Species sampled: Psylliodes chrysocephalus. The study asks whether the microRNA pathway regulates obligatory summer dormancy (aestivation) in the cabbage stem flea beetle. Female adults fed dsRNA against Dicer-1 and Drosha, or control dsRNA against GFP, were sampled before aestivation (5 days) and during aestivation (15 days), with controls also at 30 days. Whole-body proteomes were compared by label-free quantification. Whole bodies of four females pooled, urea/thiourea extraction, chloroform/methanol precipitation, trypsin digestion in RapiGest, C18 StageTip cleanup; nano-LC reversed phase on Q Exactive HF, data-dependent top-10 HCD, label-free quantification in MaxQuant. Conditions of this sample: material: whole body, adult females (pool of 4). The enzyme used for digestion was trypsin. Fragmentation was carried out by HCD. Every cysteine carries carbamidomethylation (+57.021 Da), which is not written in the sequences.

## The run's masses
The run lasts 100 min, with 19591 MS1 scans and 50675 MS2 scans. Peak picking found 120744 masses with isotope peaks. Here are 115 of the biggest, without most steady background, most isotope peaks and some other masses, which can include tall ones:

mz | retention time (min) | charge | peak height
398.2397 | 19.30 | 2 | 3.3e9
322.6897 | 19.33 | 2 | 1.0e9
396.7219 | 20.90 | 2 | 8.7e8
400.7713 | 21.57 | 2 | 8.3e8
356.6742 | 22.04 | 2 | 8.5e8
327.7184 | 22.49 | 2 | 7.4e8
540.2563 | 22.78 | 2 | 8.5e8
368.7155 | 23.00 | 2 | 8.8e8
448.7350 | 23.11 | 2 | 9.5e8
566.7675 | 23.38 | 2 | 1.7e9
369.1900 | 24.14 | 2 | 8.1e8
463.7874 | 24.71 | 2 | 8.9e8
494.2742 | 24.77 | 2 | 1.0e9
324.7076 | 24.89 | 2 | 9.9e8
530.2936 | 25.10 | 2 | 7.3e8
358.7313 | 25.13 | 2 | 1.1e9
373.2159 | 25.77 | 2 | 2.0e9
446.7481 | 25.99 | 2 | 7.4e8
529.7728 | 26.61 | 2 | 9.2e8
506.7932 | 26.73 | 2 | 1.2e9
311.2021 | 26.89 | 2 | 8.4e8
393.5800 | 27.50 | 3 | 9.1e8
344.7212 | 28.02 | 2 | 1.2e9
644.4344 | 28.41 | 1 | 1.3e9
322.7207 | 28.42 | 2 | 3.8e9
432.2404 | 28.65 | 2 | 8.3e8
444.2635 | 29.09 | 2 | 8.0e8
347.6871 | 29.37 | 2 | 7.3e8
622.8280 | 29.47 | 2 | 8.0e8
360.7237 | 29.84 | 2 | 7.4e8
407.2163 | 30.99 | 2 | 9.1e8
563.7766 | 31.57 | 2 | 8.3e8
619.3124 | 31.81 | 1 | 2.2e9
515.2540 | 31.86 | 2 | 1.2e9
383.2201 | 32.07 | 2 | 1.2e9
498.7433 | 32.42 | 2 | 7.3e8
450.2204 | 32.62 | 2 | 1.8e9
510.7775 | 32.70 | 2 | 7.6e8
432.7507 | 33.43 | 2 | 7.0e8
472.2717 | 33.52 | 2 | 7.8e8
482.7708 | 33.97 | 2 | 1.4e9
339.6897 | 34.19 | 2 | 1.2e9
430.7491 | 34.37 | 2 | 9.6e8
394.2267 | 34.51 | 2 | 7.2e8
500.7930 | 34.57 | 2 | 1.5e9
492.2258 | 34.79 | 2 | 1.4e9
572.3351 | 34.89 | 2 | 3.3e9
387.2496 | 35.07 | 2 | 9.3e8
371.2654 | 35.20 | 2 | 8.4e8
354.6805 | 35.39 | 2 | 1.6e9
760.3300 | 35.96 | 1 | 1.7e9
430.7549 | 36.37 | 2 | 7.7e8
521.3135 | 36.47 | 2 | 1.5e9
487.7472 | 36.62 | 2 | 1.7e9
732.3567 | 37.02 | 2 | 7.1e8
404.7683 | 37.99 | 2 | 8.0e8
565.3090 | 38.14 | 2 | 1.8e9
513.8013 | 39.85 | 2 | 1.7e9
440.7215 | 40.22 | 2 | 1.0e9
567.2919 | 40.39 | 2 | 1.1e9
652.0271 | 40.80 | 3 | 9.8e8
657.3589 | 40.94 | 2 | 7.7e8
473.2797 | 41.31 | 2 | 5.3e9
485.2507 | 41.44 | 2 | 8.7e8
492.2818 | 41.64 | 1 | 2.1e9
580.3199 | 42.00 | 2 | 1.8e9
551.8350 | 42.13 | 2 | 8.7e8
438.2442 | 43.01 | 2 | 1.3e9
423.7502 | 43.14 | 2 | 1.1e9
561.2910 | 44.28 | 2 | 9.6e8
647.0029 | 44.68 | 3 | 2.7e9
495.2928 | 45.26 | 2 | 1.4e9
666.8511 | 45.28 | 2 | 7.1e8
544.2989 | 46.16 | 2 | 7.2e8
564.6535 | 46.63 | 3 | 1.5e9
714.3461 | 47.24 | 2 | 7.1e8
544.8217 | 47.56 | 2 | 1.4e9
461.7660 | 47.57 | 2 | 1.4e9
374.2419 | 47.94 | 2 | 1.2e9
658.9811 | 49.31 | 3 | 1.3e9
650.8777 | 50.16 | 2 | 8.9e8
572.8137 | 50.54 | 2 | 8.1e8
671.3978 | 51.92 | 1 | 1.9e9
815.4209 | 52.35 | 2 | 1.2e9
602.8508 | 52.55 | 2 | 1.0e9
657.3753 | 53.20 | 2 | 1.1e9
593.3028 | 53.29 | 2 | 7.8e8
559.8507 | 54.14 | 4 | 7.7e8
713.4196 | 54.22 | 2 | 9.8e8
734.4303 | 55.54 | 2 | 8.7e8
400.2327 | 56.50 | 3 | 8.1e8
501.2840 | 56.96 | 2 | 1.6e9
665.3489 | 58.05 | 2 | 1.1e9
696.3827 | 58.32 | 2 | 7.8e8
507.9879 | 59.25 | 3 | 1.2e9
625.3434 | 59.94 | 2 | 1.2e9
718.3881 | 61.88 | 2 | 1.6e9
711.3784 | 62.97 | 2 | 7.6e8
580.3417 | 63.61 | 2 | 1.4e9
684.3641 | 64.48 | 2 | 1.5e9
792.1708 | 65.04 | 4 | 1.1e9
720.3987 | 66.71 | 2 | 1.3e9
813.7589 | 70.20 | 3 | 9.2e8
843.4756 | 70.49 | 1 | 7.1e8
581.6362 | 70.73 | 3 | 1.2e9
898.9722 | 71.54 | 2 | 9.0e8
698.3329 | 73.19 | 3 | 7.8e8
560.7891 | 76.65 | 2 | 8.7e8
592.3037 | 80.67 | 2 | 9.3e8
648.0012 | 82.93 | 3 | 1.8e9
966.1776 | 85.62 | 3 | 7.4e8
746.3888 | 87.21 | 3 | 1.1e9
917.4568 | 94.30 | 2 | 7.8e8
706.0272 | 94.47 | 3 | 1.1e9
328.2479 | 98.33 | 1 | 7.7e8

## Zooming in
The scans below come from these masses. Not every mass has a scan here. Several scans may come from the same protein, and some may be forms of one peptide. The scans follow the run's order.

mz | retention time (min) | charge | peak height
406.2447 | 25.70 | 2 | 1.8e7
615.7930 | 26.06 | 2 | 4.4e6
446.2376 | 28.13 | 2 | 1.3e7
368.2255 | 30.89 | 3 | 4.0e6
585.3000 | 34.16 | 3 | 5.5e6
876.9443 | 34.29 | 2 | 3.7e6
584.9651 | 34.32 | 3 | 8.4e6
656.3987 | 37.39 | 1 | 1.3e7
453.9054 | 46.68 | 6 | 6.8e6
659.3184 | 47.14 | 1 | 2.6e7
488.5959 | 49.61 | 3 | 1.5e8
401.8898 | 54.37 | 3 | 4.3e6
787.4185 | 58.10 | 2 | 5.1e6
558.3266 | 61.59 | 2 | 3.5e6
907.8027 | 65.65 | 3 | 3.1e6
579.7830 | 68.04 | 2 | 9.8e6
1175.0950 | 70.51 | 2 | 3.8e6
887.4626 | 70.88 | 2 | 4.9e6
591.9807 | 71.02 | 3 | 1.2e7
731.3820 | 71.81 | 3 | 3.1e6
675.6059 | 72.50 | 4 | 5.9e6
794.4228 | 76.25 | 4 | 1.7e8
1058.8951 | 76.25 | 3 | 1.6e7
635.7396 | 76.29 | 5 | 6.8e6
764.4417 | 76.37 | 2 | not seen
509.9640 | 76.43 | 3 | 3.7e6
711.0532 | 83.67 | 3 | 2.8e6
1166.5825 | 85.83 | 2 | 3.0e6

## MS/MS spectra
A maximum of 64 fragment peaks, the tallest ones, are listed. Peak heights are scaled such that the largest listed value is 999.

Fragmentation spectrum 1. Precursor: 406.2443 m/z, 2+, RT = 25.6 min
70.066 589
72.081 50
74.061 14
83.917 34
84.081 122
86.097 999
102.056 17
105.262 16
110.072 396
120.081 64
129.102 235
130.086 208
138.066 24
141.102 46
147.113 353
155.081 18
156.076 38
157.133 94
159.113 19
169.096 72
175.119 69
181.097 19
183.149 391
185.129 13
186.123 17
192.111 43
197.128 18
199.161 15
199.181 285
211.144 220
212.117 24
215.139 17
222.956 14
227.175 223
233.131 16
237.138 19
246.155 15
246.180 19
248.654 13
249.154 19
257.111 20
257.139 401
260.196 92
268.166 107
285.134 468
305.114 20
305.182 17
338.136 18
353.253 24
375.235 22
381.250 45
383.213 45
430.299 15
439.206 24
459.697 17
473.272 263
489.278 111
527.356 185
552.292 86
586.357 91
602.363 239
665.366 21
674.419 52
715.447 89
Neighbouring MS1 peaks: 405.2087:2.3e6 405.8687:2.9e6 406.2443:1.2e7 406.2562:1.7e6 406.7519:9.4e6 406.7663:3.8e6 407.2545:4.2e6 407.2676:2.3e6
Labelled peaks: 147.11 is y1+ +K, 260.20 is y2+ +L, 430.30 is y4+ +GL, 527.36 is y5+ +P, 674.42 is y6+ +F, 285.13 is b2+ +HF, 439.21 is b4+ +PG, 552.29 is b5+ +L, 665.37 is b6+ +L, 129.10 is y1-H2O+, 130.09 is y1-NH3+, 257.14 is a2+, 155.08 is internal-PG, 199.18 is internal-LL-CO, 227.18 is internal-LL, 268.17 is internal-PGL, 381.25 is internal-PGLL, 70.07 is P immonium, 84.08 is K-NH3 immonium, 86.10 is L/I immonium, 110.07 is H immonium, 120.08 is F immonium
Matches:
1. HFPGLLK: almost certain
From: Inorganic pyrophosphatase (PSYICH_LOCUS2874, A0A9P0CJ13)

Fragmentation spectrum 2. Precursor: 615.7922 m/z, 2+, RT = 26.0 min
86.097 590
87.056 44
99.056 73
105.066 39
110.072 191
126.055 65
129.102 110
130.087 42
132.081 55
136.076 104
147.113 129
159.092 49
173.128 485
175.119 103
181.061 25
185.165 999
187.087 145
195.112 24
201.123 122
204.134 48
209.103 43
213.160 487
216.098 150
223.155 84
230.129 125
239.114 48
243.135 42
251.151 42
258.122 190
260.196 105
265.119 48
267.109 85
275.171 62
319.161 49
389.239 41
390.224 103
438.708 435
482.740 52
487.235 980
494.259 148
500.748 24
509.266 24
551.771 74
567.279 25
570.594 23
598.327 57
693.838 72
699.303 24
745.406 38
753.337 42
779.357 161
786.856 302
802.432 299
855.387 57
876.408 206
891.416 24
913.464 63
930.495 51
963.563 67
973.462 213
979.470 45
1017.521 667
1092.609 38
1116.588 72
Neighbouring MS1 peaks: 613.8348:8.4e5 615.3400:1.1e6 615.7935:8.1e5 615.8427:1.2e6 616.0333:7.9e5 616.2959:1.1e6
Labelled peaks: 147.11 is y1+ +K, 275.17 is y2+ +Q, 567.28 is y4+ +YE, 779.36 is y6+ +PD, 876.41 is y7+ +P, 438.71 is y7++, 973.46 is y8+ +P, 487.24 is y8++, 258.12 is b2+ +AW, 129.10 is y1-H2O+, 130.09 is y1-NH3+, 230.13 is a2+, 699.30 is internal-PPPDYE, 136.08 is Y immonium, 159.09 is W immonium
Matches:
1. AWPPPDYEQK: highly likely
From: Zasp-like motif domain-containing protein (PSYICH_LOCUS12608, A0A9P0GDG0)
Looks chimeric with: IVSQGENLELK, charge 2, m/z 615.34; its peaks: 213.16 is b2+, 260.20 is y2+, 389.24 is y3+, 745.41 is y6+, 802.43 is y7+, 930.50 is y8+, 1017.52 is y9+, 1116.59 is y10+

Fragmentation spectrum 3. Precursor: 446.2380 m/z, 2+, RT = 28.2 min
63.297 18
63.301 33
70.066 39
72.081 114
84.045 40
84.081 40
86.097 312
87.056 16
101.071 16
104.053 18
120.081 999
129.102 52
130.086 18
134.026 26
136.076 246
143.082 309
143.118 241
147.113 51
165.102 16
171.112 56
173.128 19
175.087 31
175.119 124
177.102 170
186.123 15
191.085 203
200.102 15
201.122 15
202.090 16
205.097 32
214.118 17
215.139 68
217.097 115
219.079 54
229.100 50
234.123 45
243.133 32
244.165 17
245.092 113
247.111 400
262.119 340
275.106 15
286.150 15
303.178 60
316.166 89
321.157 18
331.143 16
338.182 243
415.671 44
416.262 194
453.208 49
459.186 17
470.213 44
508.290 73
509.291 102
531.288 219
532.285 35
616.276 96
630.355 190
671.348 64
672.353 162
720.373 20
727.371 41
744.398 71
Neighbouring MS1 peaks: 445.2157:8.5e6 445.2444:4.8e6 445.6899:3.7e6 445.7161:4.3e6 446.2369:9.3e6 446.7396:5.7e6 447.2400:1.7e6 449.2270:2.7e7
Labelled peaks: 175.12 is y1+ +R, 303.18 is y2+ +Q, 416.26 is y3+ +L, 531.29 is y4+ +D, 630.36 is y5+ +V, 744.40 is y6+ +N, 262.12 is b2+ +FN, 286.15 is y2-NH3+, 727.37 is y6-NH3+, 245.09 is b2-NH3+, 459.19 is b4-NH3+, 234.12 is a2+, 186.12 is internal-NV-CO, 214.12 is internal-NV, 72.08 is V immonium, 84.05 is Q-NH3 immonium, 86.10 is L/I immonium, 87.06 is N immonium, 101.07 is Q immonium, 120.08 is F immonium
Matches:
1. FNVDLQR: almost certain
From: Maleylacetoacetate isomerase (PSYICH_LOCUS4218, A0A9P0CQP6)

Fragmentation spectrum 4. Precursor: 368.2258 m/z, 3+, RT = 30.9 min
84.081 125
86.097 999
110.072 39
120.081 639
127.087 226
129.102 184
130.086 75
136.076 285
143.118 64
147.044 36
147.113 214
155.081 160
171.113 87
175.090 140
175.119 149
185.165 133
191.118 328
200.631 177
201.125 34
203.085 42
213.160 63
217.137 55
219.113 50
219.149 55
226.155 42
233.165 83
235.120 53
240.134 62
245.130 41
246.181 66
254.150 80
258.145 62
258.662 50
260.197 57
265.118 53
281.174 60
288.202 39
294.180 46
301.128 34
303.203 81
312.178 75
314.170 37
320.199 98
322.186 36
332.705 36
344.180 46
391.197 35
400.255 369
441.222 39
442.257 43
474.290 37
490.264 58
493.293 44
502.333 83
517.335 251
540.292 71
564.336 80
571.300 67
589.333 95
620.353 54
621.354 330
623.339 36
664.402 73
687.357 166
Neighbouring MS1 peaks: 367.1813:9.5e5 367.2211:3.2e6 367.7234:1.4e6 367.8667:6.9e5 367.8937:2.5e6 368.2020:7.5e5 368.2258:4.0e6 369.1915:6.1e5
Labelled peaks: 147.11 is y1+ +K, 246.18 is y2+ +V, 303.20 is y3+ +G, 400.26 is y4+ +P, 200.63 is y4++, 391.20 is b3+ +FKD, 490.26 is b4+ +V, 589.33 is b5+ +V, 129.10 is y1-H2O+, 130.09 is y1-NH3+, 254.15 is internal-PGV, 314.17 is internal-DVV, 84.08 is K-NH3 immonium, 86.10 is L/I immonium, 120.08 is F immonium
Matches:
1. FKDVVIPGVK selected as M+1: highly likely
From: Zasp-like motif domain-containing protein (PSYICH_LOCUS12608, A0A9P0GDG0)

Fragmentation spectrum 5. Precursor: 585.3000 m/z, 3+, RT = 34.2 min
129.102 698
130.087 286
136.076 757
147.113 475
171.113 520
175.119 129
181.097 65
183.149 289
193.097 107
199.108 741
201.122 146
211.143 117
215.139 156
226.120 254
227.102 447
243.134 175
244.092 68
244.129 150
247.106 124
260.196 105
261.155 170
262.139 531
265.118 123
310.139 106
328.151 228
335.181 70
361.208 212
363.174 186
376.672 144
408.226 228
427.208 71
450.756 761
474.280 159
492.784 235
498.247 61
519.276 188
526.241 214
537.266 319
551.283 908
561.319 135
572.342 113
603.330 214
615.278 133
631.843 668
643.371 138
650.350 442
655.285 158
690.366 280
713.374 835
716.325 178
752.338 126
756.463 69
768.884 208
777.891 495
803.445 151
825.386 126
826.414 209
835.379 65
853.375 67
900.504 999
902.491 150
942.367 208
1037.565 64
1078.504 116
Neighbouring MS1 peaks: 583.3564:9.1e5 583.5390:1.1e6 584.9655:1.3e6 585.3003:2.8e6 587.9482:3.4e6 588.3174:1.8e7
Labelled peaks: 147.11 is y1+ +K, 262.14 is y2+ +D, 361.21 is y3+ +V, 561.32 is y5+ +SI, 690.37 is y6+ +E, 803.45 is y7+ +I, 900.50 is y8+ +P, 450.76 is y8++, 1037.57 is y9+ +H, 603.33 is y11++ +PA, 631.84 is y12++ +G, 713.37 is y13++ +Y, 777.89 is y14++ +E, 826.41 is y15++ +P, 551.28 is y15+++, 199.11 is b2+ +TP, 328.15 is b3+ +E, 716.33 is b7+, 853.38 is b8+ +H, 129.10 is y1-H2O+, 130.09 is y1-NH3+, 244.13 is y2-H2O+, 768.88 is y14-H2O++, 181.10 is b2-H2O+, 310.14 is b3-H2O+, 835.38 is b8-H2O+, 171.11 is a2+, 825.39 is a8+, 183.15 is internal-PI-CO, 201.12 is internal-SI, 211.14 is internal-PI, 215.14 is internal-IE-CO, 226.12 is internal-GPA, 227.10 is internal-PE, 243.13 is internal-IE, 363.17 is internal-GPAH, 615.28 is internal-PEYGPA, 136.08 is Y immonium
Matches:
1. TPEYGPAHPIESIVDK selected as M+1: almost certain
From: Inorganic pyrophosphatase (PSYICH_LOCUS2874, A0A9P0CJ13)

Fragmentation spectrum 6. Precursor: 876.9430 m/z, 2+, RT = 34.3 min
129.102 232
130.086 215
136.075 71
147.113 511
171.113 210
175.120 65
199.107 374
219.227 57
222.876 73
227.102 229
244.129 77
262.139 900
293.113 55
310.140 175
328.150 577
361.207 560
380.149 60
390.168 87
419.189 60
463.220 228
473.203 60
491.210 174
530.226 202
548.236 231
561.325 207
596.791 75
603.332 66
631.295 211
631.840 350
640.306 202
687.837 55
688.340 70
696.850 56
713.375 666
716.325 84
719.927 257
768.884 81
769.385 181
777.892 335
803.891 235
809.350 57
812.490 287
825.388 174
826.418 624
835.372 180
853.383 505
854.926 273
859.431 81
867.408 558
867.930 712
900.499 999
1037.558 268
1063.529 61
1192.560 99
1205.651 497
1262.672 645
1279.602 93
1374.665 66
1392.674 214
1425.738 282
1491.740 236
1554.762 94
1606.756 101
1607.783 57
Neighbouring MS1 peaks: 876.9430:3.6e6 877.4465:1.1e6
Labelled peaks: 147.11 is y1+ +K, 262.14 is y2+ +D, 361.21 is y3+ +V, 561.33 is y5+ +SI, 900.50 is y8+ +PIE, 1037.56 is y9+ +H, 1205.65 is y11+ +PA, 603.33 is y11++, 1262.67 is y12+ +G, 631.84 is y12++, 1425.74 is y13+ +Y, 713.38 is y13++, 1554.76 is y14+ +E, 777.89 is y14++, 826.42 is y15++ +P, 199.11 is b2+ +TP, 328.15 is b3+ +E, 491.21 is b4+ +Y, 548.24 is b5+ +G, 716.33 is b7+ +PA, 853.38 is b8+ +H, 1063.53 is b10+ +PI, 1192.56 is b11+ +E, 596.79 is b11++, 1279.60 is b12+ +S, 640.31 is b12++, 1392.67 is b13+ +I, 696.85 is b13++, 1491.74 is b14+ +V, 1606.76 is b15+ +D, 803.89 is b15++, 129.10 is y1-H2O+, 130.09 is y1-NH3+, 244.13 is y2-H2O+, 768.88 is y14-H2O++, 769.39 is y14-NH3++, 310.14 is b3-H2O+, 473.20 is b4-H2O+, 530.23 is b5-H2O+, 835.37 is b8-H2O+, 631.30 is b12-H2O++, 1374.67 is b13-H2O+, 687.84 is b13-H2O++, 171.11 is a2+, 463.22 is a4+, 825.39 is a8+, 867.93 is prec-H2O++, 227.10 is internal-PE, 293.11 is internal-EY, 390.17 is internal-PEY, 136.08 is Y immonium, 688.34 is b13-H2O++ iso1
Matches:
1. TPEYGPAHPIESIVDK: almost certain
From: Inorganic pyrophosphatase (PSYICH_LOCUS2874, A0A9P0CJ13)

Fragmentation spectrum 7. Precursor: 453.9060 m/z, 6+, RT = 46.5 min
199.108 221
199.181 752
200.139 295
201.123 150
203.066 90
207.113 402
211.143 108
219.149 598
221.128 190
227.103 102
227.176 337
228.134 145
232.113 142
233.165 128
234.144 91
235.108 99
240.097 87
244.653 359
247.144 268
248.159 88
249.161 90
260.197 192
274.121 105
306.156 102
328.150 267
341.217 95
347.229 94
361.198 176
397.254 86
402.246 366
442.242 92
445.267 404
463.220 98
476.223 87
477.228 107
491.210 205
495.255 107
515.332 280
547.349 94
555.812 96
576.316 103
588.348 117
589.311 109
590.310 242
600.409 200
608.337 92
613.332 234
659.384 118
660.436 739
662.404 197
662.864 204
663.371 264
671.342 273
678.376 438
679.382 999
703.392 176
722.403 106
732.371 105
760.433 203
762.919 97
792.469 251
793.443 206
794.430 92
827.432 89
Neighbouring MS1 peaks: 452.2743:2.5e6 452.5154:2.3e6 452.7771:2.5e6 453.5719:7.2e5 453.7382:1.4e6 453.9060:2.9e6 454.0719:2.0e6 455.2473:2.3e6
Labelled peaks: 260.20 is y2+ +LK, 397.25 is y3+ +H, 659.38 is y5+ +YV, 555.81 is y8++ +KWH, 613.33 is y9++ +D, 662.86 is y10++ +V, 442.24 is y10+++, 762.92 is y12++ +SI, 827.43 is y13++ +E, 199.11 is b2+ +TP, 328.15 is b3+ +E, 491.21 is b4+ +Y, 463.22 is a4+, 663.37 is y10++ iso1
Matches:
1. TPEYGPAHPIESIVDKWHYVHLK selected as M+2: highly likely
From: Inorganic pyrophosphatase (PSYICH_LOCUS2874, A0A9P0CJ13)

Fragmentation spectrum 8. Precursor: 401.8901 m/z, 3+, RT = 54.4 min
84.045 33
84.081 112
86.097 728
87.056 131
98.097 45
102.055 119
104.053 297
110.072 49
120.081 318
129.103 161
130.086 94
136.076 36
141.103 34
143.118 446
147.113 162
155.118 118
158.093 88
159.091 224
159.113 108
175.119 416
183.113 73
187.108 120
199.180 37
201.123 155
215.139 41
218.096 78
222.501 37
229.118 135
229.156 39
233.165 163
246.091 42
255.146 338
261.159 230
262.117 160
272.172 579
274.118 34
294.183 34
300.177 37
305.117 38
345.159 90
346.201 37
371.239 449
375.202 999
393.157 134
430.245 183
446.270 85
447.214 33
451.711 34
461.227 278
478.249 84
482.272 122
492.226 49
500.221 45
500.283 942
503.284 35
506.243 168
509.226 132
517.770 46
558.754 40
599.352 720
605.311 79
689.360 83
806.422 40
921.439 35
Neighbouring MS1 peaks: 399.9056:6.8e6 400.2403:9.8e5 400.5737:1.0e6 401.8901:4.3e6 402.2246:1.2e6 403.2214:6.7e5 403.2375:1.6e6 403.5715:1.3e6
Labelled peaks: 175.12 is y1+ +R, 272.17 is y2+ +P, 371.24 is y3+ +V, 500.28 is y4+ +E, 599.35 is y5+ +V, 300.18 is y5++, 261.16 is b2+ +IF, 375.20 is b3+ +N, 506.24 is b4+ +M, 605.31 is b5+ +V, 158.09 is y1-NH3+, 255.15 is y2-NH3+, 482.27 is y4-H2O+, 233.17 is a2+, 478.25 is a4+, 201.12 is internal-VE-CO, 218.10 is internal-NM-CO, 229.12 is internal-VE, 246.09 is internal-NM, 262.12 is internal-FN, 345.16 is internal-NMV, 393.16 is internal-FNM, 492.23 is internal-FNMV, 84.05 is E-H2O immonium, 86.10 is L/I immonium, 87.06 is N immonium, 102.06 is E immonium, 104.05 is M immonium, 120.08 is F immonium
Matches:
1. IFNMVVEVPR: almost certain
From: Inorganic pyrophosphatase (PSYICH_LOCUS2874, A0A9P0CJ13)

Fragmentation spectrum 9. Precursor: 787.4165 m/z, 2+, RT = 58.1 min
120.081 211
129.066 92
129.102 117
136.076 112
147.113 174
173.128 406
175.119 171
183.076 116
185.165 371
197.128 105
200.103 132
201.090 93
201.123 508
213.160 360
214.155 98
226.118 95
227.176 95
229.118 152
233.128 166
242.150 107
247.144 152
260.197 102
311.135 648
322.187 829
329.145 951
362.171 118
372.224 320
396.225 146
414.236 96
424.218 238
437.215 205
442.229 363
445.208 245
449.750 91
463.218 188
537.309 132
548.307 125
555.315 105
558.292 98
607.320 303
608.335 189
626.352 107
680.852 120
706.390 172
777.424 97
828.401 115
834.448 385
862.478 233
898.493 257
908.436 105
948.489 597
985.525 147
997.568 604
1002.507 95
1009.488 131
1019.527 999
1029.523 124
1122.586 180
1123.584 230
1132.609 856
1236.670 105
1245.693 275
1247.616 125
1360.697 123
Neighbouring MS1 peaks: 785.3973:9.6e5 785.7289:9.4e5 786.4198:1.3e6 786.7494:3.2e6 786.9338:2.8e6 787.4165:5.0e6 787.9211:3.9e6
Labelled peaks: 175.12 is y1+ +R, 322.19 is y2+ +F, 437.22 is y3+ +D, 607.32 is y5+ +GI, 706.39 is y6+ +V, 777.42 is y7+ +A, 834.45 is y8+ +G, 948.49 is y9+ +N, 1019.53 is y10+ +A, 1132.61 is y11+ +L, 1245.69 is y12+ +I, 329.15 is b3+ +EAQ, 442.23 is b4+ +I, 555.32 is b5+ +L, 626.35 is b6+ +A, 1002.51 is y10-NH3+, 558.29 is y11-NH3++, 183.08 is b2-H2O+, 311.14 is b3-H2O+, 424.22 is b4-H2O+, 608.34 is b6-H2O+, 414.24 is a4+, 129.07 is internal-GA, 200.10 is internal-AQ, 201.12 is internal-ID-CO, 214.16 is internal-QI-CO, 227.18 is internal-IL, 229.12 is internal-ID, 242.15 is internal-QI, 120.08 is F immonium
Matches:
1. EAQILANGAVGIDFR: highly likely
From: Zasp-like motif domain-containing protein (PSYICH_LOCUS12608, A0A9P0GDG0)

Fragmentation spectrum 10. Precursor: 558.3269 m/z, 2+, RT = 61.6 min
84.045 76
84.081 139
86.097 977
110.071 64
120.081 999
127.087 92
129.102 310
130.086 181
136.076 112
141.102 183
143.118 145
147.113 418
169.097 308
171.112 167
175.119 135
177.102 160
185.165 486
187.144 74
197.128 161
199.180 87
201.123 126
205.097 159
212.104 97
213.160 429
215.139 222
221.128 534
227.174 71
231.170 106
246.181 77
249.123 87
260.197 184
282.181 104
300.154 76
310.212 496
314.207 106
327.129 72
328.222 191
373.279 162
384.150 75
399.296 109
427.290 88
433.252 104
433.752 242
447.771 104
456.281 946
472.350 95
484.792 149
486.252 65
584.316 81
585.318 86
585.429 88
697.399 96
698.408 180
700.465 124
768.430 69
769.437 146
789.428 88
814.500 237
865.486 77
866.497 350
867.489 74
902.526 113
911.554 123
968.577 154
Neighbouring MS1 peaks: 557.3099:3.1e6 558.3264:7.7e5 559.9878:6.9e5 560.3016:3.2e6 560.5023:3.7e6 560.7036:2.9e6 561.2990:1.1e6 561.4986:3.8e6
Labelled peaks: 147.11 is y1+ +K, 260.20 is y2+ +L, 373.28 is y3+ +L, 472.35 is y4+ +V, 585.43 is y5+ +L, 700.47 is y6+ +D, 814.50 is y7+ +N, 911.55 is y8+ +P, 456.28 is y8++, 968.58 is y9+ +G, 484.79 is y9++, 205.10 is b2+ +FG, 129.10 is y1-H2O+, 130.09 is y1-NH3+, 447.77 is y8-NH3++, 177.10 is a2+, 185.17 is internal-LV-CO, 199.18 is internal-LL-CO, 212.10 is internal-PN, 213.16 is internal-LV, 227.17 is internal-LL, 327.13 is internal-PND, 384.15 is internal-GPND, 84.08 is K-NH3 immonium, 86.10 is L/I immonium, 120.08 is F immonium
Matches:
1. FGPNDLVLLK: almost certain
From: Peptidase S1 domain-containing protein (PSYICH_LOCUS2147, A0A9P0CF34)

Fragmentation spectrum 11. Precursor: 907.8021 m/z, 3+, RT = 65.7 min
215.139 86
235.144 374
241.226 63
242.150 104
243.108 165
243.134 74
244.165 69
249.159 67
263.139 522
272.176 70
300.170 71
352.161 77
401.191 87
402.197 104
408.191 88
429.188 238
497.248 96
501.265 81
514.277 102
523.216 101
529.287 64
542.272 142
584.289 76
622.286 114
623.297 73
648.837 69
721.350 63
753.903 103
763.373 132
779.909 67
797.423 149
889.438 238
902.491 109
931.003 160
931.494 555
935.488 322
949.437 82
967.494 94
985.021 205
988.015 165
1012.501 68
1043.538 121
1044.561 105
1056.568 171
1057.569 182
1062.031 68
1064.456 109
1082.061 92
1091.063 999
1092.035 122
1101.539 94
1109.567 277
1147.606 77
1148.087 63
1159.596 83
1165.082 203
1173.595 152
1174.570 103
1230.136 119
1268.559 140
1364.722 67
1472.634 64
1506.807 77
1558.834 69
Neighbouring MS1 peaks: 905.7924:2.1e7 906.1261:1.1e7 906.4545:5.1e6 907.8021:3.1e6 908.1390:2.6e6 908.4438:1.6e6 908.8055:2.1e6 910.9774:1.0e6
Labelled peaks: 408.19 is y3+ +CTK, 523.22 is y4+ +D, 622.29 is y5+ +V, 721.35 is y6+ +V, 931.49 is y8+ +PL, 1044.56 is y9+ +I, 1159.60 is y10+ +D, 648.84 is y11++ +H, 1506.81 is y13+ +PL, 753.90 is y13++, 797.42 is y14++ +S, 902.49 is y16++ +PI, 931.00 is y17++ +G, 988.02 is y18++ +N, 1109.57 is y20++ +DQ, 1173.60 is y21++ +Q, 1230.14 is y22++ +I, 263.14 is b2+ +VY, 514.28 is y9-NH3++, 1043.54 is y19-NH3++, 1165.08 is y21-NH3++, 935.49 is b17-H2O++, 235.14 is a2+, 242.15 is internal-IQ, 243.11 is internal-QN
Matches:
1. VYIQDQNGPISPLHDIPLVVDCTK: almost certain
From: Inorganic pyrophosphatase (PSYICH_LOCUS2874, A0A9P0CJ13)

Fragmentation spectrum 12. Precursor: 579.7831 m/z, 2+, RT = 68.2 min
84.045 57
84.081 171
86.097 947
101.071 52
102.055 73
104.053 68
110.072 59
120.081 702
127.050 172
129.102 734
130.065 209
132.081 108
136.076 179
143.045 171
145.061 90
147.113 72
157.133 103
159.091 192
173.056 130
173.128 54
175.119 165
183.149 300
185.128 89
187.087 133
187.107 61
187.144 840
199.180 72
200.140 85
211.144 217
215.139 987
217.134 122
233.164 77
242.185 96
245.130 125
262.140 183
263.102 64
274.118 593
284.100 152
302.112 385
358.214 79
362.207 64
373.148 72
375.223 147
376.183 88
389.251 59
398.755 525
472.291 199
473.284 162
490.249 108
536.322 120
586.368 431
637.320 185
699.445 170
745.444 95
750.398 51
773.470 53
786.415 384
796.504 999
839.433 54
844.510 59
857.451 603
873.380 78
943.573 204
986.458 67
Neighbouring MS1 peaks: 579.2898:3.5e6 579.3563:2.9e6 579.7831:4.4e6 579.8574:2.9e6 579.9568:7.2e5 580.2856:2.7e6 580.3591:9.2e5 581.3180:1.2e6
Labelled peaks: 175.12 is y1+ +R, 389.25 is y3+ +IT, 536.32 is y4+ +F, 786.42 is y6+ +SY, 857.45 is y7+ +A, 302.11 is b2+ +DW, 373.15 is b3+ +A, 284.10 is b2-H2O+, 274.12 is a2+, 86.10 is L/I immonium, 120.08 is F immonium, 136.08 is Y immonium, 159.09 is W immonium
Matches:
1. DWASYFITR: highly likely
From: Maleylacetoacetate isomerase (PSYICH_LOCUS4218, A0A9P0CQP6)
Looks chimeric with: TLFPIIANLR, charge 2, m/z 579.36; its peaks: 215.14 is b2+, 362.21 is b3+, 473.28 is y4+, 586.37 is y5+, 796.50 is y7+, 943.57 is y8+

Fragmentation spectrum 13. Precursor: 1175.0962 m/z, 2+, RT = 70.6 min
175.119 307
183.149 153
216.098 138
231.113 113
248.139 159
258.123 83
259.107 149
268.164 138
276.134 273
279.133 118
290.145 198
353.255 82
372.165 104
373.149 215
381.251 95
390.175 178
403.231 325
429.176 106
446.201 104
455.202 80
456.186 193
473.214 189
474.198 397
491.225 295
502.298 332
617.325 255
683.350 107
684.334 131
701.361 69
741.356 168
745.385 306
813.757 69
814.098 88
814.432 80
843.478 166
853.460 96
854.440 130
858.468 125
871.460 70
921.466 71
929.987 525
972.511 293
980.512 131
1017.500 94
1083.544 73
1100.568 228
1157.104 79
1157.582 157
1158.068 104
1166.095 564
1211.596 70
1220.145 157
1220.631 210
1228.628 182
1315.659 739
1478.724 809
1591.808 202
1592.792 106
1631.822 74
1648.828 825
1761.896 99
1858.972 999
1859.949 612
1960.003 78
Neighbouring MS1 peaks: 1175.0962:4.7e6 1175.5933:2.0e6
Labelled peaks: 175.12 is y1+ +R, 290.15 is y2+ +D, 403.23 is y3+ +L, 502.30 is y4+ +V, 617.33 is y5+ +D, 745.39 is y6+ +Q, 858.47 is y7+ +I, 972.51 is y8+ +N, 1100.57 is y9+ +Q, 1228.63 is y10+ +Q, 1315.66 is y11+ +S, 1478.72 is y12+ +Y, 1591.81 is y13+ +L, 1648.83 is y14+ +G, 1858.97 is y16+ +PI, 929.99 is y16++, 1960.00 is y17+ +T, 980.51 is y17++, 276.13 is b2+ +QF, 390.18 is b3+ +N, 491.23 is b4+ +T, 701.36 is b6+ +PI, 871.46 is b8+ +GL, 1083.54 is y9-NH3+, 1211.60 is y10-NH3+, 921.47 is y16-NH3++, 258.12 is b2-H2O+, 259.11 is b2-NH3+, 372.17 is b3-H2O+, 373.15 is b3-NH3+, 473.21 is b4-H2O+, 474.20 is b4-NH3+, 683.35 is b6-H2O+, 684.33 is b6-NH3+, 741.36 is b7-NH3+, 853.46 is b8-H2O+, 854.44 is b8-NH3+, 1017.50 is b9-NH3+, 248.14 is a2+, 1166.10 is prec-H2O++, 216.10 is internal-NT, 268.16 is internal-PIG, 381.25 is internal-PIGL
Matches:
1. QFNTPIGLYSQQNIQDVLDR: almost certain
From: Zasp-like motif domain-containing protein (PSYICH_LOCUS12608, A0A9P0GDG0)

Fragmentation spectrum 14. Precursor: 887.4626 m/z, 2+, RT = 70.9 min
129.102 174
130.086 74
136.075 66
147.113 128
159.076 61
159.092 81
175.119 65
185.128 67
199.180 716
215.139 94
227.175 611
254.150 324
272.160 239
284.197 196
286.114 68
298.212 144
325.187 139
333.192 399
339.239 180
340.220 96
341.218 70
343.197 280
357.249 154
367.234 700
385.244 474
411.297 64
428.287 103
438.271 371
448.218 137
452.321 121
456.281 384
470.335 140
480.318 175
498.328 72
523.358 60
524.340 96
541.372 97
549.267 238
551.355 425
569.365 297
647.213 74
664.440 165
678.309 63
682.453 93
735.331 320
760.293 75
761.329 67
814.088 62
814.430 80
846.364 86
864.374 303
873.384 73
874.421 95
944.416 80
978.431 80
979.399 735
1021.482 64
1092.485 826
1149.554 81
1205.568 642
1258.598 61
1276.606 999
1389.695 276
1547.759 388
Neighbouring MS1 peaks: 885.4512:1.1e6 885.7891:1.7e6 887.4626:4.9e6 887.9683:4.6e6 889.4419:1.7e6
Labelled peaks: 147.11 is y1+ +K, 333.19 is y2+ +W, 448.22 is y3+ +D, 549.27 is y4+ +T, 678.31 is y5+ +E, 735.33 is y6+ +G, 864.37 is y7+ +E, 979.40 is y8+ +D, 1092.49 is y9+ +I, 1205.57 is y10+ +L, 1276.61 is y11+ +A, 1389.70 is y12+ +I, 1547.76 is y14+ +GT, 227.18 is b2+ +IL, 284.20 is b3+ +G, 385.24 is b4+ +T, 498.33 is b5+ +I, 569.37 is b6+ +A, 682.45 is b7+ +L, 129.10 is y1-H2O+, 130.09 is y1-NH3+, 846.36 is y7-H2O+, 1258.60 is y11-H2O+, 367.23 is b4-H2O+, 480.32 is b5-H2O+, 551.36 is b6-H2O+, 664.44 is b7-H2O+, 199.18 is a2+, 357.25 is a4+, 470.34 is a5+, 541.37 is a6+, 159.08 is internal-GT, 185.13 is internal-IA, 215.14 is internal-TI, 254.15 is internal-LGT-H2O, 272.16 is internal-LGT, 298.21 is internal-IAL, 343.20 is internal-GTIA, 411.30 is internal-IALI, 159.09 is W immonium
Matches:
1. ILGTIALIDEGETDWK: highly likely
From: Inorganic pyrophosphatase (PSYICH_LOCUS2874, A0A9P0CJ13)

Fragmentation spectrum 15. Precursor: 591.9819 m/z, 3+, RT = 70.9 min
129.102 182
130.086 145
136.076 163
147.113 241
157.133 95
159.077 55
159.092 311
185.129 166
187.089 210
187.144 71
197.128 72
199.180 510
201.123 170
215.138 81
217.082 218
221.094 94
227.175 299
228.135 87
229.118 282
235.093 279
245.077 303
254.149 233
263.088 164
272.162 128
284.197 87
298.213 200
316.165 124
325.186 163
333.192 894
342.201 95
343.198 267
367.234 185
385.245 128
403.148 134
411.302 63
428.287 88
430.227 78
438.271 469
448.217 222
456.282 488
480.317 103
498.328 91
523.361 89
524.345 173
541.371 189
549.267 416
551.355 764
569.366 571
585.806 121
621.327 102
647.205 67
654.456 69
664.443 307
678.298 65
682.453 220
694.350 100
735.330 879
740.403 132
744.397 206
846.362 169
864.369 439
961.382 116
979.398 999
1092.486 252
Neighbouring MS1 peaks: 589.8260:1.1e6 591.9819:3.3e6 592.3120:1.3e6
The same neutral mass as scan 14, at another charge and at about the same time. Recurring here: that scan's y1+, y2+, y3+, y4+, y6+, y7+, y8+ and y9+.
Labelled peaks: 147.11 is y1+ +K, 333.19 is y2+ +W, 448.22 is y3+ +D, 549.27 is y4+ +T, 735.33 is y6+ +GE, 864.37 is y7+ +E, 979.40 is y8+ +D, 1092.49 is y9+ +I, 227.18 is b2+ +IL, 284.20 is b3+ +G, 385.25 is b4+ +T, 498.33 is b5+ +I, 569.37 is b6+ +A, 682.45 is b7+ +L, 129.10 is y1-H2O+, 130.09 is y1-NH3+, 316.17 is y2-NH3+, 846.36 is y7-H2O+, 961.38 is y8-H2O+, 367.23 is b4-H2O+, 480.32 is b5-H2O+, 551.36 is b6-H2O+, 664.44 is b7-H2O+, 199.18 is a2+, 541.37 is a6+, 654.46 is a7+, 157.13 is internal-IA-CO, 159.08 is internal-GT, 185.13 is internal-IA, 187.14 is internal-TI-CO, 197.13 is internal-TI-H2O, 201.12 is internal-ID-CO, 215.14 is internal-TI, 217.08 is internal-TD, 229.12 is internal-ID, 245.08 is internal-DE, 254.15 is internal-LGT-H2O, 272.16 is internal-LGT, 298.21 is internal-IAL, 342.20 is internal-LID, 343.20 is internal-GTIA, 403.15 is internal-GETD, 159.09 is W immonium
Matches:
1. ILGTIALIDEGETDWK: almost certain
From: Inorganic pyrophosphatase (PSYICH_LOCUS2874, A0A9P0CJ13)

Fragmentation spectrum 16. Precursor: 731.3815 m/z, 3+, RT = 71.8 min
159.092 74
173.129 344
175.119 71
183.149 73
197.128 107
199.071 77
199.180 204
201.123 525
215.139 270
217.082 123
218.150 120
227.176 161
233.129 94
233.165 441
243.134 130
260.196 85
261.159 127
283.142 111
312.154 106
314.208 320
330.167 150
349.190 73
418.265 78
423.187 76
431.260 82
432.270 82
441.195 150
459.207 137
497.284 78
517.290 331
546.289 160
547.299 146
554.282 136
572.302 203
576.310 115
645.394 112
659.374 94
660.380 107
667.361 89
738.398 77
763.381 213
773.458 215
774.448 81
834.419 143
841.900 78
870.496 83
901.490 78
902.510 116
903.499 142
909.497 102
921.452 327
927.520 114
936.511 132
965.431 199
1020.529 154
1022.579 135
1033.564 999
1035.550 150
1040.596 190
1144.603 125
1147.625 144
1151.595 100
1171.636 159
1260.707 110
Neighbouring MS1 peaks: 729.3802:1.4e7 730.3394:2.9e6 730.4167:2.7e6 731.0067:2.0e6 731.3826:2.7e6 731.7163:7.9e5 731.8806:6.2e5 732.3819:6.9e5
Labelled peaks: 260.20 is y2+ +LK, 418.27 is y4+ +SA, 645.39 is y6+ +NL, 773.46 is y7+ +Q, 936.51 is y8+ +Y, 1033.56 is y9+ +P, 517.29 is y9++, 243.13 is b2+ +EI, 330.17 is b3+ +S, 459.21 is b4+ +E, 572.30 is b5+ +I, 314.21 is y3-NH3+, 201.12 is y4-NH3++, 1144.60 is y10-NH3+, 312.15 is b3-H2O+, 441.20 is b4-H2O+, 554.28 is b5-H2O+, 667.36 is b6-H2O+, 738.40 is b7-H2O+, 215.14 is a2+, 199.07 is internal-SE-H2O, 199.18 is internal-II-CO, 217.08 is internal-SE, 227.18 is internal-II
Matches:
1. EISEIIASGMQPYQNLSALK: almost certain
From: Maleylacetoacetate isomerase (PSYICH_LOCUS4218, A0A9P0CQP6)

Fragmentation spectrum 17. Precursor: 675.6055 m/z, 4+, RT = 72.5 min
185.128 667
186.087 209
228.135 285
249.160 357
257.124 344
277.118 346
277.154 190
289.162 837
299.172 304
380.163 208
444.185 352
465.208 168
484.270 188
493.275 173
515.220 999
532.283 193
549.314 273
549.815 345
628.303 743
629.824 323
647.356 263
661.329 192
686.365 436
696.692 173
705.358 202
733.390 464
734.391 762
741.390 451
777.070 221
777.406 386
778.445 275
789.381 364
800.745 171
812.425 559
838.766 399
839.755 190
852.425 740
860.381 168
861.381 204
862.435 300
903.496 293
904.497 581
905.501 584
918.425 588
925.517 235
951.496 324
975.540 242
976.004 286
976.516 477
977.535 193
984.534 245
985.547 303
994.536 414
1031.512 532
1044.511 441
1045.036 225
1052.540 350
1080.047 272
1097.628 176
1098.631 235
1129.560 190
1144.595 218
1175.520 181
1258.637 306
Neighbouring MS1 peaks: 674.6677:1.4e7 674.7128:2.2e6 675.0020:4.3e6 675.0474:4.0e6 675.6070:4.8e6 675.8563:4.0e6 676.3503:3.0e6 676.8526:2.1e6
Labelled peaks: 289.16 is y2+ +NR, 532.28 is y4+ +KD, 661.33 is y5+ +E, 789.38 is y6+ +Q, 918.43 is y7+ +E, 1031.51 is y8+ +L, 1144.60 is y9+ +L, 1258.64 is y10+ +N, 629.82 is y10++, 686.37 is y11++ +L, 976.00 is y16++, 696.69 is y17+++ +H, 1080.05 is y18++ +A, 777.07 is y20+++ +AV, 800.75 is y21+++ +A, 838.77 is y22+++ +N, 862.44 is y23+++ +A, 185.13 is b2+ +LA, 299.17 is b3+ +N, 1129.56 is b11+, 257.12 is internal-ANA, 777.41 is y20+++ iso1
Matches:
1. LANAAVAHSMYVVLNLLEQEKDNR selected as M+1: almost certain
From: CN hydrolase domain-containing protein (PSYICH_LOCUS14668, A0A9P0DC00)

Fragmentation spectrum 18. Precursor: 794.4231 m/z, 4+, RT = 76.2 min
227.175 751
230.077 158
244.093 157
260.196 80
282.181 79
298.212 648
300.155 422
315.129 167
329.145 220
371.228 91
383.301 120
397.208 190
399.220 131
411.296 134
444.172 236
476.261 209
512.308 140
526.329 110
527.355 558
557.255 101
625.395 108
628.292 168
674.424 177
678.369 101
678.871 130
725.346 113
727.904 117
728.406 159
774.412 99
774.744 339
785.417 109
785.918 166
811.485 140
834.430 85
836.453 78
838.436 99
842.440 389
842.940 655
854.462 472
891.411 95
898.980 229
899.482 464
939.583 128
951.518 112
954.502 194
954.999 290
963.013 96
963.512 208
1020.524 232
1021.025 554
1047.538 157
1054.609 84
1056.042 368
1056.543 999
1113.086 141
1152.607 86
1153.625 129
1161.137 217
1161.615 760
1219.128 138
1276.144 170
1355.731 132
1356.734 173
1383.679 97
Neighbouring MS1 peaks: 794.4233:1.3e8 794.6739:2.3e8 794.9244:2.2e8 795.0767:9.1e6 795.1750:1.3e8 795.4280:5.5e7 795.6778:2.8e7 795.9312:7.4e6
Relative to scan 1, the neutral mass is about 2363.19 Da heavier. The peaks in common include that scan's y2+, y5+ and y6+.
Labelled peaks: 260.20 is y2+ +LK, 527.36 is y5+ +PGL, 674.42 is y6+ +F, 811.49 is y7+ +H, 939.58 is y8+ +K, 1054.61 is y9+ +D, 1355.73 is y12+ +SDV, 678.37 is y12++, 727.90 is y13++ +V, 785.42 is y14++ +D, 842.44 is y15++ +N, 898.98 is y16++ +L, 963.01 is y17++ +Q, 1020.52 is y18++ +D, 1056.04 is y19++ +A, 774.41 is y21+++ +PI, 227.18 is b2+ +LI, 298.21 is b3+ +A, 411.30 is b4+ +I, 526.33 is b5+ +D, 625.40 is b6+ +V, 854.46 is b8+ +ND, 951.52 is b9+ +P, 834.43 is b23+++, 954.50 is y17-NH3++, 1047.54 is y19-NH3++, 1152.61 is y21-NH3++, 836.45 is b8-H2O+, 383.30 is a4+, 230.08 is internal-ND, 244.09 is internal-DQ, 282.18 is internal-PIA, 300.16 is internal-AID, 315.13 is internal-ADQ, 329.15 is internal-DVN, 397.21 is internal-DPIA, 444.17 is internal-DVND, 678.87 is y12++ iso1, 728.41 is y13++ iso1, 785.92 is y14++ iso1, 842.94 is y15++ iso1, 899.48 is y16++ iso1, 955.00 is y17-NH3++ iso1, 963.51 is y17++ iso1, 1021.03 is y18++ iso1, 1356.73 is y12+ iso1
Matches:
1. LIAIDVNDPIADQLNDVSDVDKHFPGLLK: almost certain
From: Inorganic pyrophosphatase (PSYICH_LOCUS2874, A0A9P0CJ13)

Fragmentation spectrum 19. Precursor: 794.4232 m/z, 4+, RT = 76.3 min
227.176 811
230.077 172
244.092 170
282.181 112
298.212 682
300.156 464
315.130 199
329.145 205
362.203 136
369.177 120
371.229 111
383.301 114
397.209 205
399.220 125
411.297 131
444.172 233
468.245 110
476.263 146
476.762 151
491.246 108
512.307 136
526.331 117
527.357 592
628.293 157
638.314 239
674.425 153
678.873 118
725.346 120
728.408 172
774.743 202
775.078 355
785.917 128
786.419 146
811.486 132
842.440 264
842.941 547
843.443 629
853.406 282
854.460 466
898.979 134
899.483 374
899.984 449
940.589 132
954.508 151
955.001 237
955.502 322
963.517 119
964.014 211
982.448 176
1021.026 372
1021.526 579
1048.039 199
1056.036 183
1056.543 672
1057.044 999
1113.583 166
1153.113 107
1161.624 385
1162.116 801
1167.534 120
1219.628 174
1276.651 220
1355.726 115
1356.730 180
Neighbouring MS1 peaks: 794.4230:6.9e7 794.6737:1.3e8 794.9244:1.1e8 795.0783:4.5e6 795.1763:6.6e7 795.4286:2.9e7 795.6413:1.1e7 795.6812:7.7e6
Same precursor as scan 18 and at about the same time. Recurring here: scan 18's b8+, y5+, y6+, y7+, y12+, y15++, y16++ and y19++.
Labelled peaks: 527.36 is y5+, 674.43 is y6+ +F, 811.49 is y7+ +H, 1355.73 is y12+, 842.44 is y15++ +NDV, 898.98 is y16++ +L, 1056.04 is y19++ +ADQ, 227.18 is b2+ +LI, 298.21 is b3+ +A, 411.30 is b4+ +I, 526.33 is b5+ +D, 854.46 is b8+ +VND, 954.51 is y17-NH3++, 383.30 is a4+, 282.18 is internal-PIA, 300.16 is internal-AID, 315.13 is internal-ADQ, 329.15 is internal-DVN, 397.21 is internal-DPIA, 444.17 is internal-DVND, 955.00 is y17-NH3++ iso1, 955.50 is y17-NH3++ iso2, 1356.73 is y12+ iso1
Matches:
1. LIAIDVNDPIADQLNDVSDVDKHFPGLLK: highly likely
From: Inorganic pyrophosphatase (PSYICH_LOCUS2874, A0A9P0CJ13)

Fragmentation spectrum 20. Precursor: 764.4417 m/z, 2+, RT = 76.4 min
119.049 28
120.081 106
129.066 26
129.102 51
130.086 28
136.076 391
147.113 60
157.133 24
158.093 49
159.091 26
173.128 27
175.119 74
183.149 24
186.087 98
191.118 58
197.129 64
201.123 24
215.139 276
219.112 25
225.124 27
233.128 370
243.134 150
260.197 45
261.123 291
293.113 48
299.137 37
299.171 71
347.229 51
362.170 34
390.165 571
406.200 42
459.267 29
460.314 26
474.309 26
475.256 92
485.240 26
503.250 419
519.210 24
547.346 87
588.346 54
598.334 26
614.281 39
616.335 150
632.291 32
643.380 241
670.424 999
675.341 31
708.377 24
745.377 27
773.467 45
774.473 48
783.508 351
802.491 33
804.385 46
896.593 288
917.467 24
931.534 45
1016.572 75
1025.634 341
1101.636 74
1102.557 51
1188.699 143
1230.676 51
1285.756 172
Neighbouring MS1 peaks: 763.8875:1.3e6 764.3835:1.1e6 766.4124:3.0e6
Labelled peaks: 175.12 is y1+ +R, 474.31 is y4+ +SLV, 670.42 is y6+ +PV, 783.51 is y7+ +I, 896.59 is y8+ +I, 1025.63 is y9+ +E, 1188.70 is y10+ +Y, 1285.76 is y11+ +P, 643.38 is y11++, 243.13 is b2+ +EI, 503.25 is b4+ +PY, 632.29 is b5+ +E, 745.38 is b6+ +I, 158.09 is y1-NH3+, 225.12 is b2-H2O+, 485.24 is b4-H2O+, 614.28 is b5-H2O+, 215.14 is a2+, 475.26 is a4+, 173.13 is internal-SL-CO, 197.13 is internal-PV, 201.12 is internal-SL, 233.13 is internal-PY-CO, 261.12 is internal-PY, 293.11 is internal-YE, 390.17 is internal-PYE, 406.20 is internal-YEI, 616.34 is internal-PYEII, 136.08 is Y immonium
Matches:
1. EIPYEIIPVSLVR: almost certain
From: Maleylacetoacetate isomerase (PSYICH_LOCUS4218, A0A9P0CQP6)

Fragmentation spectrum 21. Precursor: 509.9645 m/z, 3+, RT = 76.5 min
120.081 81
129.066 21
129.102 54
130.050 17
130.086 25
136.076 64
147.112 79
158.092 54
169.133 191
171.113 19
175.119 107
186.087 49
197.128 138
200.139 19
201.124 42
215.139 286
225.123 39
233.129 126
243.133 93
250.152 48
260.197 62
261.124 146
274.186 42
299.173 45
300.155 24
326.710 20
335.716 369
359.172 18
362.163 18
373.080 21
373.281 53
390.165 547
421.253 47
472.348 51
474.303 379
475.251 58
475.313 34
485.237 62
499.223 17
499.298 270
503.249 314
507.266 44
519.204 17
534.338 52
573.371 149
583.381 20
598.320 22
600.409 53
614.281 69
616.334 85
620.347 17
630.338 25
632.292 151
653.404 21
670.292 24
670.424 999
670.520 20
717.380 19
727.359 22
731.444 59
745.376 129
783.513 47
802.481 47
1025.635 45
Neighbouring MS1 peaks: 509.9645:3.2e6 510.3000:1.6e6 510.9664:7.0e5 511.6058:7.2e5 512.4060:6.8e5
Same neutral mass as scan 20, in a different charge state and at about the same time. Recurring here: scan 20's b4+, b5+, b6+, y1+, y4+, y6+, y7+ and y9+.
Labelled peaks: 175.12 is y1+ +R, 274.19 is y2+ +V, 474.30 is y4+ +SL, 573.37 is y5+ +V, 670.42 is y6+ +P, 335.72 is y6++, 783.51 is y7+ +I, 1025.64 is y9+ +EI, 243.13 is b2+ +EI, 503.25 is b4+ +PY, 632.29 is b5+ +E, 745.38 is b6+ +I, 158.09 is y1-NH3+, 653.40 is y6-NH3+, 326.71 is y6-H2O++, 225.12 is b2-H2O+, 485.24 is b4-H2O+, 614.28 is b5-H2O+, 727.36 is b6-H2O+, 215.14 is a2+, 475.25 is a4+, 717.38 is a6+, 169.13 is internal-PV-CO, 197.13 is internal-PV, 201.12 is internal-SL, 233.13 is internal-PY-CO, 261.12 is internal-PY, 390.17 is internal-PYE, 616.33 is internal-PYEII, 136.08 is Y immonium
Matches:
1. EIPYEIIPVSLVR: almost certain
From: Maleylacetoacetate isomerase (PSYICH_LOCUS4218, A0A9P0CQP6)
Looks chimeric with: NALEGLEAMQVLLK, charge 3, m/z 510.28; its peaks: 147.11 is y1+, 186.09 is b2+, 260.20 is y2+, 299.17 is b3+, 373.28 is y3+, 472.35 is y4+, 598.32 is b6+, 600.41 is y5+, 731.44 is y6+, 802.48 is y7+

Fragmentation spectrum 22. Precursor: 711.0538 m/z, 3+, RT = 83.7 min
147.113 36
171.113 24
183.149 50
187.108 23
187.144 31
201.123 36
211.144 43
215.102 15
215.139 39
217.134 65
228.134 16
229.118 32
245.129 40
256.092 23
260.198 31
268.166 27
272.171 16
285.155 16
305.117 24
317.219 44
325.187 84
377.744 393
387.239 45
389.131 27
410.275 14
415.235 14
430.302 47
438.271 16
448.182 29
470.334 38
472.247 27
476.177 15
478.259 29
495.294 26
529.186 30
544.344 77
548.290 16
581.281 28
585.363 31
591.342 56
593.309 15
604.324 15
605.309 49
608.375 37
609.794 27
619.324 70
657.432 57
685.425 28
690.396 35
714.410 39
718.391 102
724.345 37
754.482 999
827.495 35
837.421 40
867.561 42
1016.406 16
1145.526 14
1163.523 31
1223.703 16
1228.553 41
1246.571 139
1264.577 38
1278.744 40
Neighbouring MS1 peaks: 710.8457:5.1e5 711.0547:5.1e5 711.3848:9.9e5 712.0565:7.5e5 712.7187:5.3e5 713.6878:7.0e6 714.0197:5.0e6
Labelled peaks: 147.11 is y1+ +K, 260.20 is y2+ +L, 317.22 is y3+ +G, 430.30 is y4+ +L, 544.34 is y5+ +N, 657.43 is y6+ +L, 754.48 is y7+ +P, 377.74 is y7++, 867.56 is y8+ +I, 171.11 is b2+ +LG, 268.17 is b3+ +P, 415.24 is b4+ +F, 619.32 is b6+ +GF, 718.39 is b7+ +V, 1163.52 is b12+, 1264.58 is b13+ +T, 1145.53 is b12-H2O+, 1246.57 is b13-H2O+, 387.24 is a4+, 690.40 is a7+, 183.15 is internal-IP-CO, 187.14 is internal-TI-CO, 211.14 is internal-IP, 215.14 is internal-TI, 217.13 is internal-PF-CO, 228.13 is internal-LN, 245.13 is internal-PF, 285.16 is internal-NLG, 325.19 is internal-PLN, 389.13 is internal-GTDD, 438.27 is internal-IPLN, 495.29 is internal-PLNLG, 548.29 is internal-PFGFV, 605.31 is internal-PFGFVG, 608.38 is internal-PLNLGL
Matches:
1. LGPFGFVGTDDGTIPLNLGLK: almost certain
From: Carboxylic ester hydrolase (PSYICH_LOCUS13984, A0A9P0D9K3)

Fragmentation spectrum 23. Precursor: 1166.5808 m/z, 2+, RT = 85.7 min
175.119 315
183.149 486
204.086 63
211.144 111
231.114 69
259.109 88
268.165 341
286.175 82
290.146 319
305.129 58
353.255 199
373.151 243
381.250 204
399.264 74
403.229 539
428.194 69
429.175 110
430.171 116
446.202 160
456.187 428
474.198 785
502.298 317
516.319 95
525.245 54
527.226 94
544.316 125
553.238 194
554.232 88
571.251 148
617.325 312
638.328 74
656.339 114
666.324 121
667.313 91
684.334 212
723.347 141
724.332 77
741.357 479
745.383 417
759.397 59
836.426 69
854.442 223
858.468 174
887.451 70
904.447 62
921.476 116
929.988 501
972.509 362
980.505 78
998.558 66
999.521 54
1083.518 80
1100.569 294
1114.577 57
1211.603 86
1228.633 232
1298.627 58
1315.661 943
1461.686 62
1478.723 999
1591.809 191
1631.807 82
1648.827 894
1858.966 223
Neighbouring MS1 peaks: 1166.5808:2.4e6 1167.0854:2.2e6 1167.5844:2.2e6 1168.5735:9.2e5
Relative to scan 13, the neutral mass is about 17.03 Da lighter. Shared peaks include that scan's y10+, y11+, y12+, y13+, y14+, y16+, y16++ and y17++. Moved by the same mass: scan 13's b2+ to 259.11, b3+ to 373.15, b4+ to 474.20, b6+ to 684.33, b8+ to 854.44.
Labelled peaks: 175.12 is y1+ +R, 290.15 is y2+ +D, 403.23 is y3+ +L, 502.30 is y4+ +V, 617.33 is y5+ +D, 745.38 is y6+ +Q, 858.47 is y7+ +I, 972.51 is y8+ +N, 1100.57 is y9+ +Q, 1228.63 is y10+ +Q, 1315.66 is y11+ +S, 1478.72 is y12+ +Y, 1591.81 is y13+ +L, 1648.83 is y14+ +G, 1858.97 is y16+ +PI, 929.99 is y16++, 980.51 is y17++ +T, 259.11 is b2+ +(pyro)-QF, 373.15 is b3+ +N, 474.20 is b4+ +T, 571.25 is b5+ +P, 684.33 is b6+ +I, 741.36 is b7+ +G, 854.44 is b8+ +L, 1211.60 is y10-NH3+, 1298.63 is y11-NH3+, 1461.69 is y12-NH3+, 1631.81 is y14-NH3+, 921.48 is y16-NH3++, 456.19 is b4-H2O+, 553.24 is b5-H2O+, 666.32 is b6-H2O+, 667.31 is b6-NH3+, 723.35 is b7-H2O+, 724.33 is b7-NH3+, 836.43 is b8-H2O+, 231.11 is a2+, 446.20 is a4+, 656.34 is a6+, 183.15 is internal-PI-CO, 211.14 is internal-PI, 268.17 is internal-PIG, 381.25 is internal-PIGL, 544.32 is internal-PIGLY
Matches:
1. (pyro)-QFNTPIGLYSQQNIQDVLDR: almost certain
From: Zasp-like motif domain-containing protein (PSYICH_LOCUS12608, A0A9P0GDG0)

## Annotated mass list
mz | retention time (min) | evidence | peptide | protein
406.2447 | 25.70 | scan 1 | HFPGLLK | Inorganic pyrophosphatase (A0A9P0CJ13)
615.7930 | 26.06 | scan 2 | AWPPPDYEQK | Zasp-like motif domain-containing protein (A0A9P0GDG0)
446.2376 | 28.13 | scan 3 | FNVDLQR | Maleylacetoacetate isomerase (A0A9P0CQP6)
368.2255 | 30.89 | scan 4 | FKDVVIPGVK selected as M+1 | Zasp-like motif domain-containing protein (A0A9P0GDG0)
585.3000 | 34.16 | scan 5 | TPEYGPAHPIESIVDK selected as M+1 | Inorganic pyrophosphatase (A0A9P0CJ13)
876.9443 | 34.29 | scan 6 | TPEYGPAHPIESIVDK | Inorganic pyrophosphatase (A0A9P0CJ13)
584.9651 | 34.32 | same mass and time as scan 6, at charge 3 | TPEYGPAHPIESIVDK | Inorganic pyrophosphatase (A0A9P0CJ13)
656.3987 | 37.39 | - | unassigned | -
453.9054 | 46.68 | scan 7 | TPEYGPAHPIESIVDKWHYVHLK selected as M+2 | Inorganic pyrophosphatase (A0A9P0CJ13)
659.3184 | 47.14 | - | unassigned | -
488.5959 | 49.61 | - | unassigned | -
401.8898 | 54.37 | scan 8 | IFNMVVEVPR | Inorganic pyrophosphatase (A0A9P0CJ13)
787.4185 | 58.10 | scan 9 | EAQILANGAVGIDFR | Zasp-like motif domain-containing protein (A0A9P0GDG0)
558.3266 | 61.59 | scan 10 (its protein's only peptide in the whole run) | FGPNDLVLLK | Peptidase S1 domain-containing protein (A0A9P0CF34) (rests on one peptide)
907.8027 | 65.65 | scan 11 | VYIQDQNGPISPLHDIPLVVDCTK | Inorganic pyrophosphatase (A0A9P0CJ13)
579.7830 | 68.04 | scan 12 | DWASYFITR | Maleylacetoacetate isomerase (A0A9P0CQP6)
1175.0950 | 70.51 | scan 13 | QFNTPIGLYSQQNIQDVLDR | Zasp-like motif domain-containing protein (A0A9P0GDG0)
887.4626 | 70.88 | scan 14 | ILGTIALIDEGETDWK | Inorganic pyrophosphatase (A0A9P0CJ13)
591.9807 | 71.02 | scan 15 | ILGTIALIDEGETDWK | Inorganic pyrophosphatase (A0A9P0CJ13)
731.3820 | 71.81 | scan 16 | EISEIIASGMQPYQNLSALK | Maleylacetoacetate isomerase (A0A9P0CQP6)
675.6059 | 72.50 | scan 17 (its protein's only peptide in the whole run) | LANAAVAHSMYVVLNLLEQEKDNR selected as M+1 | CN hydrolase domain-containing protein (A0A9P0DC00) (rests on one peptide)
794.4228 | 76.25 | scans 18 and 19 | LIAIDVNDPIADQLNDVSDVDKHFPGLLK | Inorganic pyrophosphatase (A0A9P0CJ13)
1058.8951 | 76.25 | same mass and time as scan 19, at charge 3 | LIAIDVNDPIADQLNDVSDVDKHFPGLLK | Inorganic pyrophosphatase (A0A9P0CJ13)
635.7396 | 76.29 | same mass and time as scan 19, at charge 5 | LIAIDVNDPIADQLNDVSDVDKHFPGLLK | Inorganic pyrophosphatase (A0A9P0CJ13)
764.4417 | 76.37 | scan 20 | EIPYEIIPVSLVR | Maleylacetoacetate isomerase (A0A9P0CQP6)
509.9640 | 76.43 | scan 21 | EIPYEIIPVSLVR | Maleylacetoacetate isomerase (A0A9P0CQP6)
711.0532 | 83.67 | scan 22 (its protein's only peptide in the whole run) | LGPFGFVGTDDGTIPLNLGLK | Carboxylic ester hydrolase (A0A9P0D9K3) (rests on one peptide)
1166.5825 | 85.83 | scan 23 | (pyro)-QFNTPIGLYSQQNIQDVLDR | Zasp-like motif domain-containing protein (A0A9P0GDG0)

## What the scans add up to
- Scans 1, 5, 6, 7, 8, 11, 14, 15, 18 and 19: 7 peptides of Inorganic pyrophosphatase (PSYICH_LOCUS2874, A0A9P0CJ13). These scans cover residues 70-93, 95-104, 192-236 and 318-340 of its 340 residues.
- Scans 2, 4, 9, 13 and 23: 4 peptides of Zasp-like motif domain-containing protein (PSYICH_LOCUS12608, A0A9P0GDG0). These scans cover residues 8-42, 85-94 and 101-110 of its 625 residues.
- Scans 3, 12, 16, 20 and 21: 4 peptides of Maleylacetoacetate isomerase (PSYICH_LOCUS4218, A0A9P0CQP6). These scans cover residues 26-38, 99-118, 127-135 and 175-181 of its 213 residues.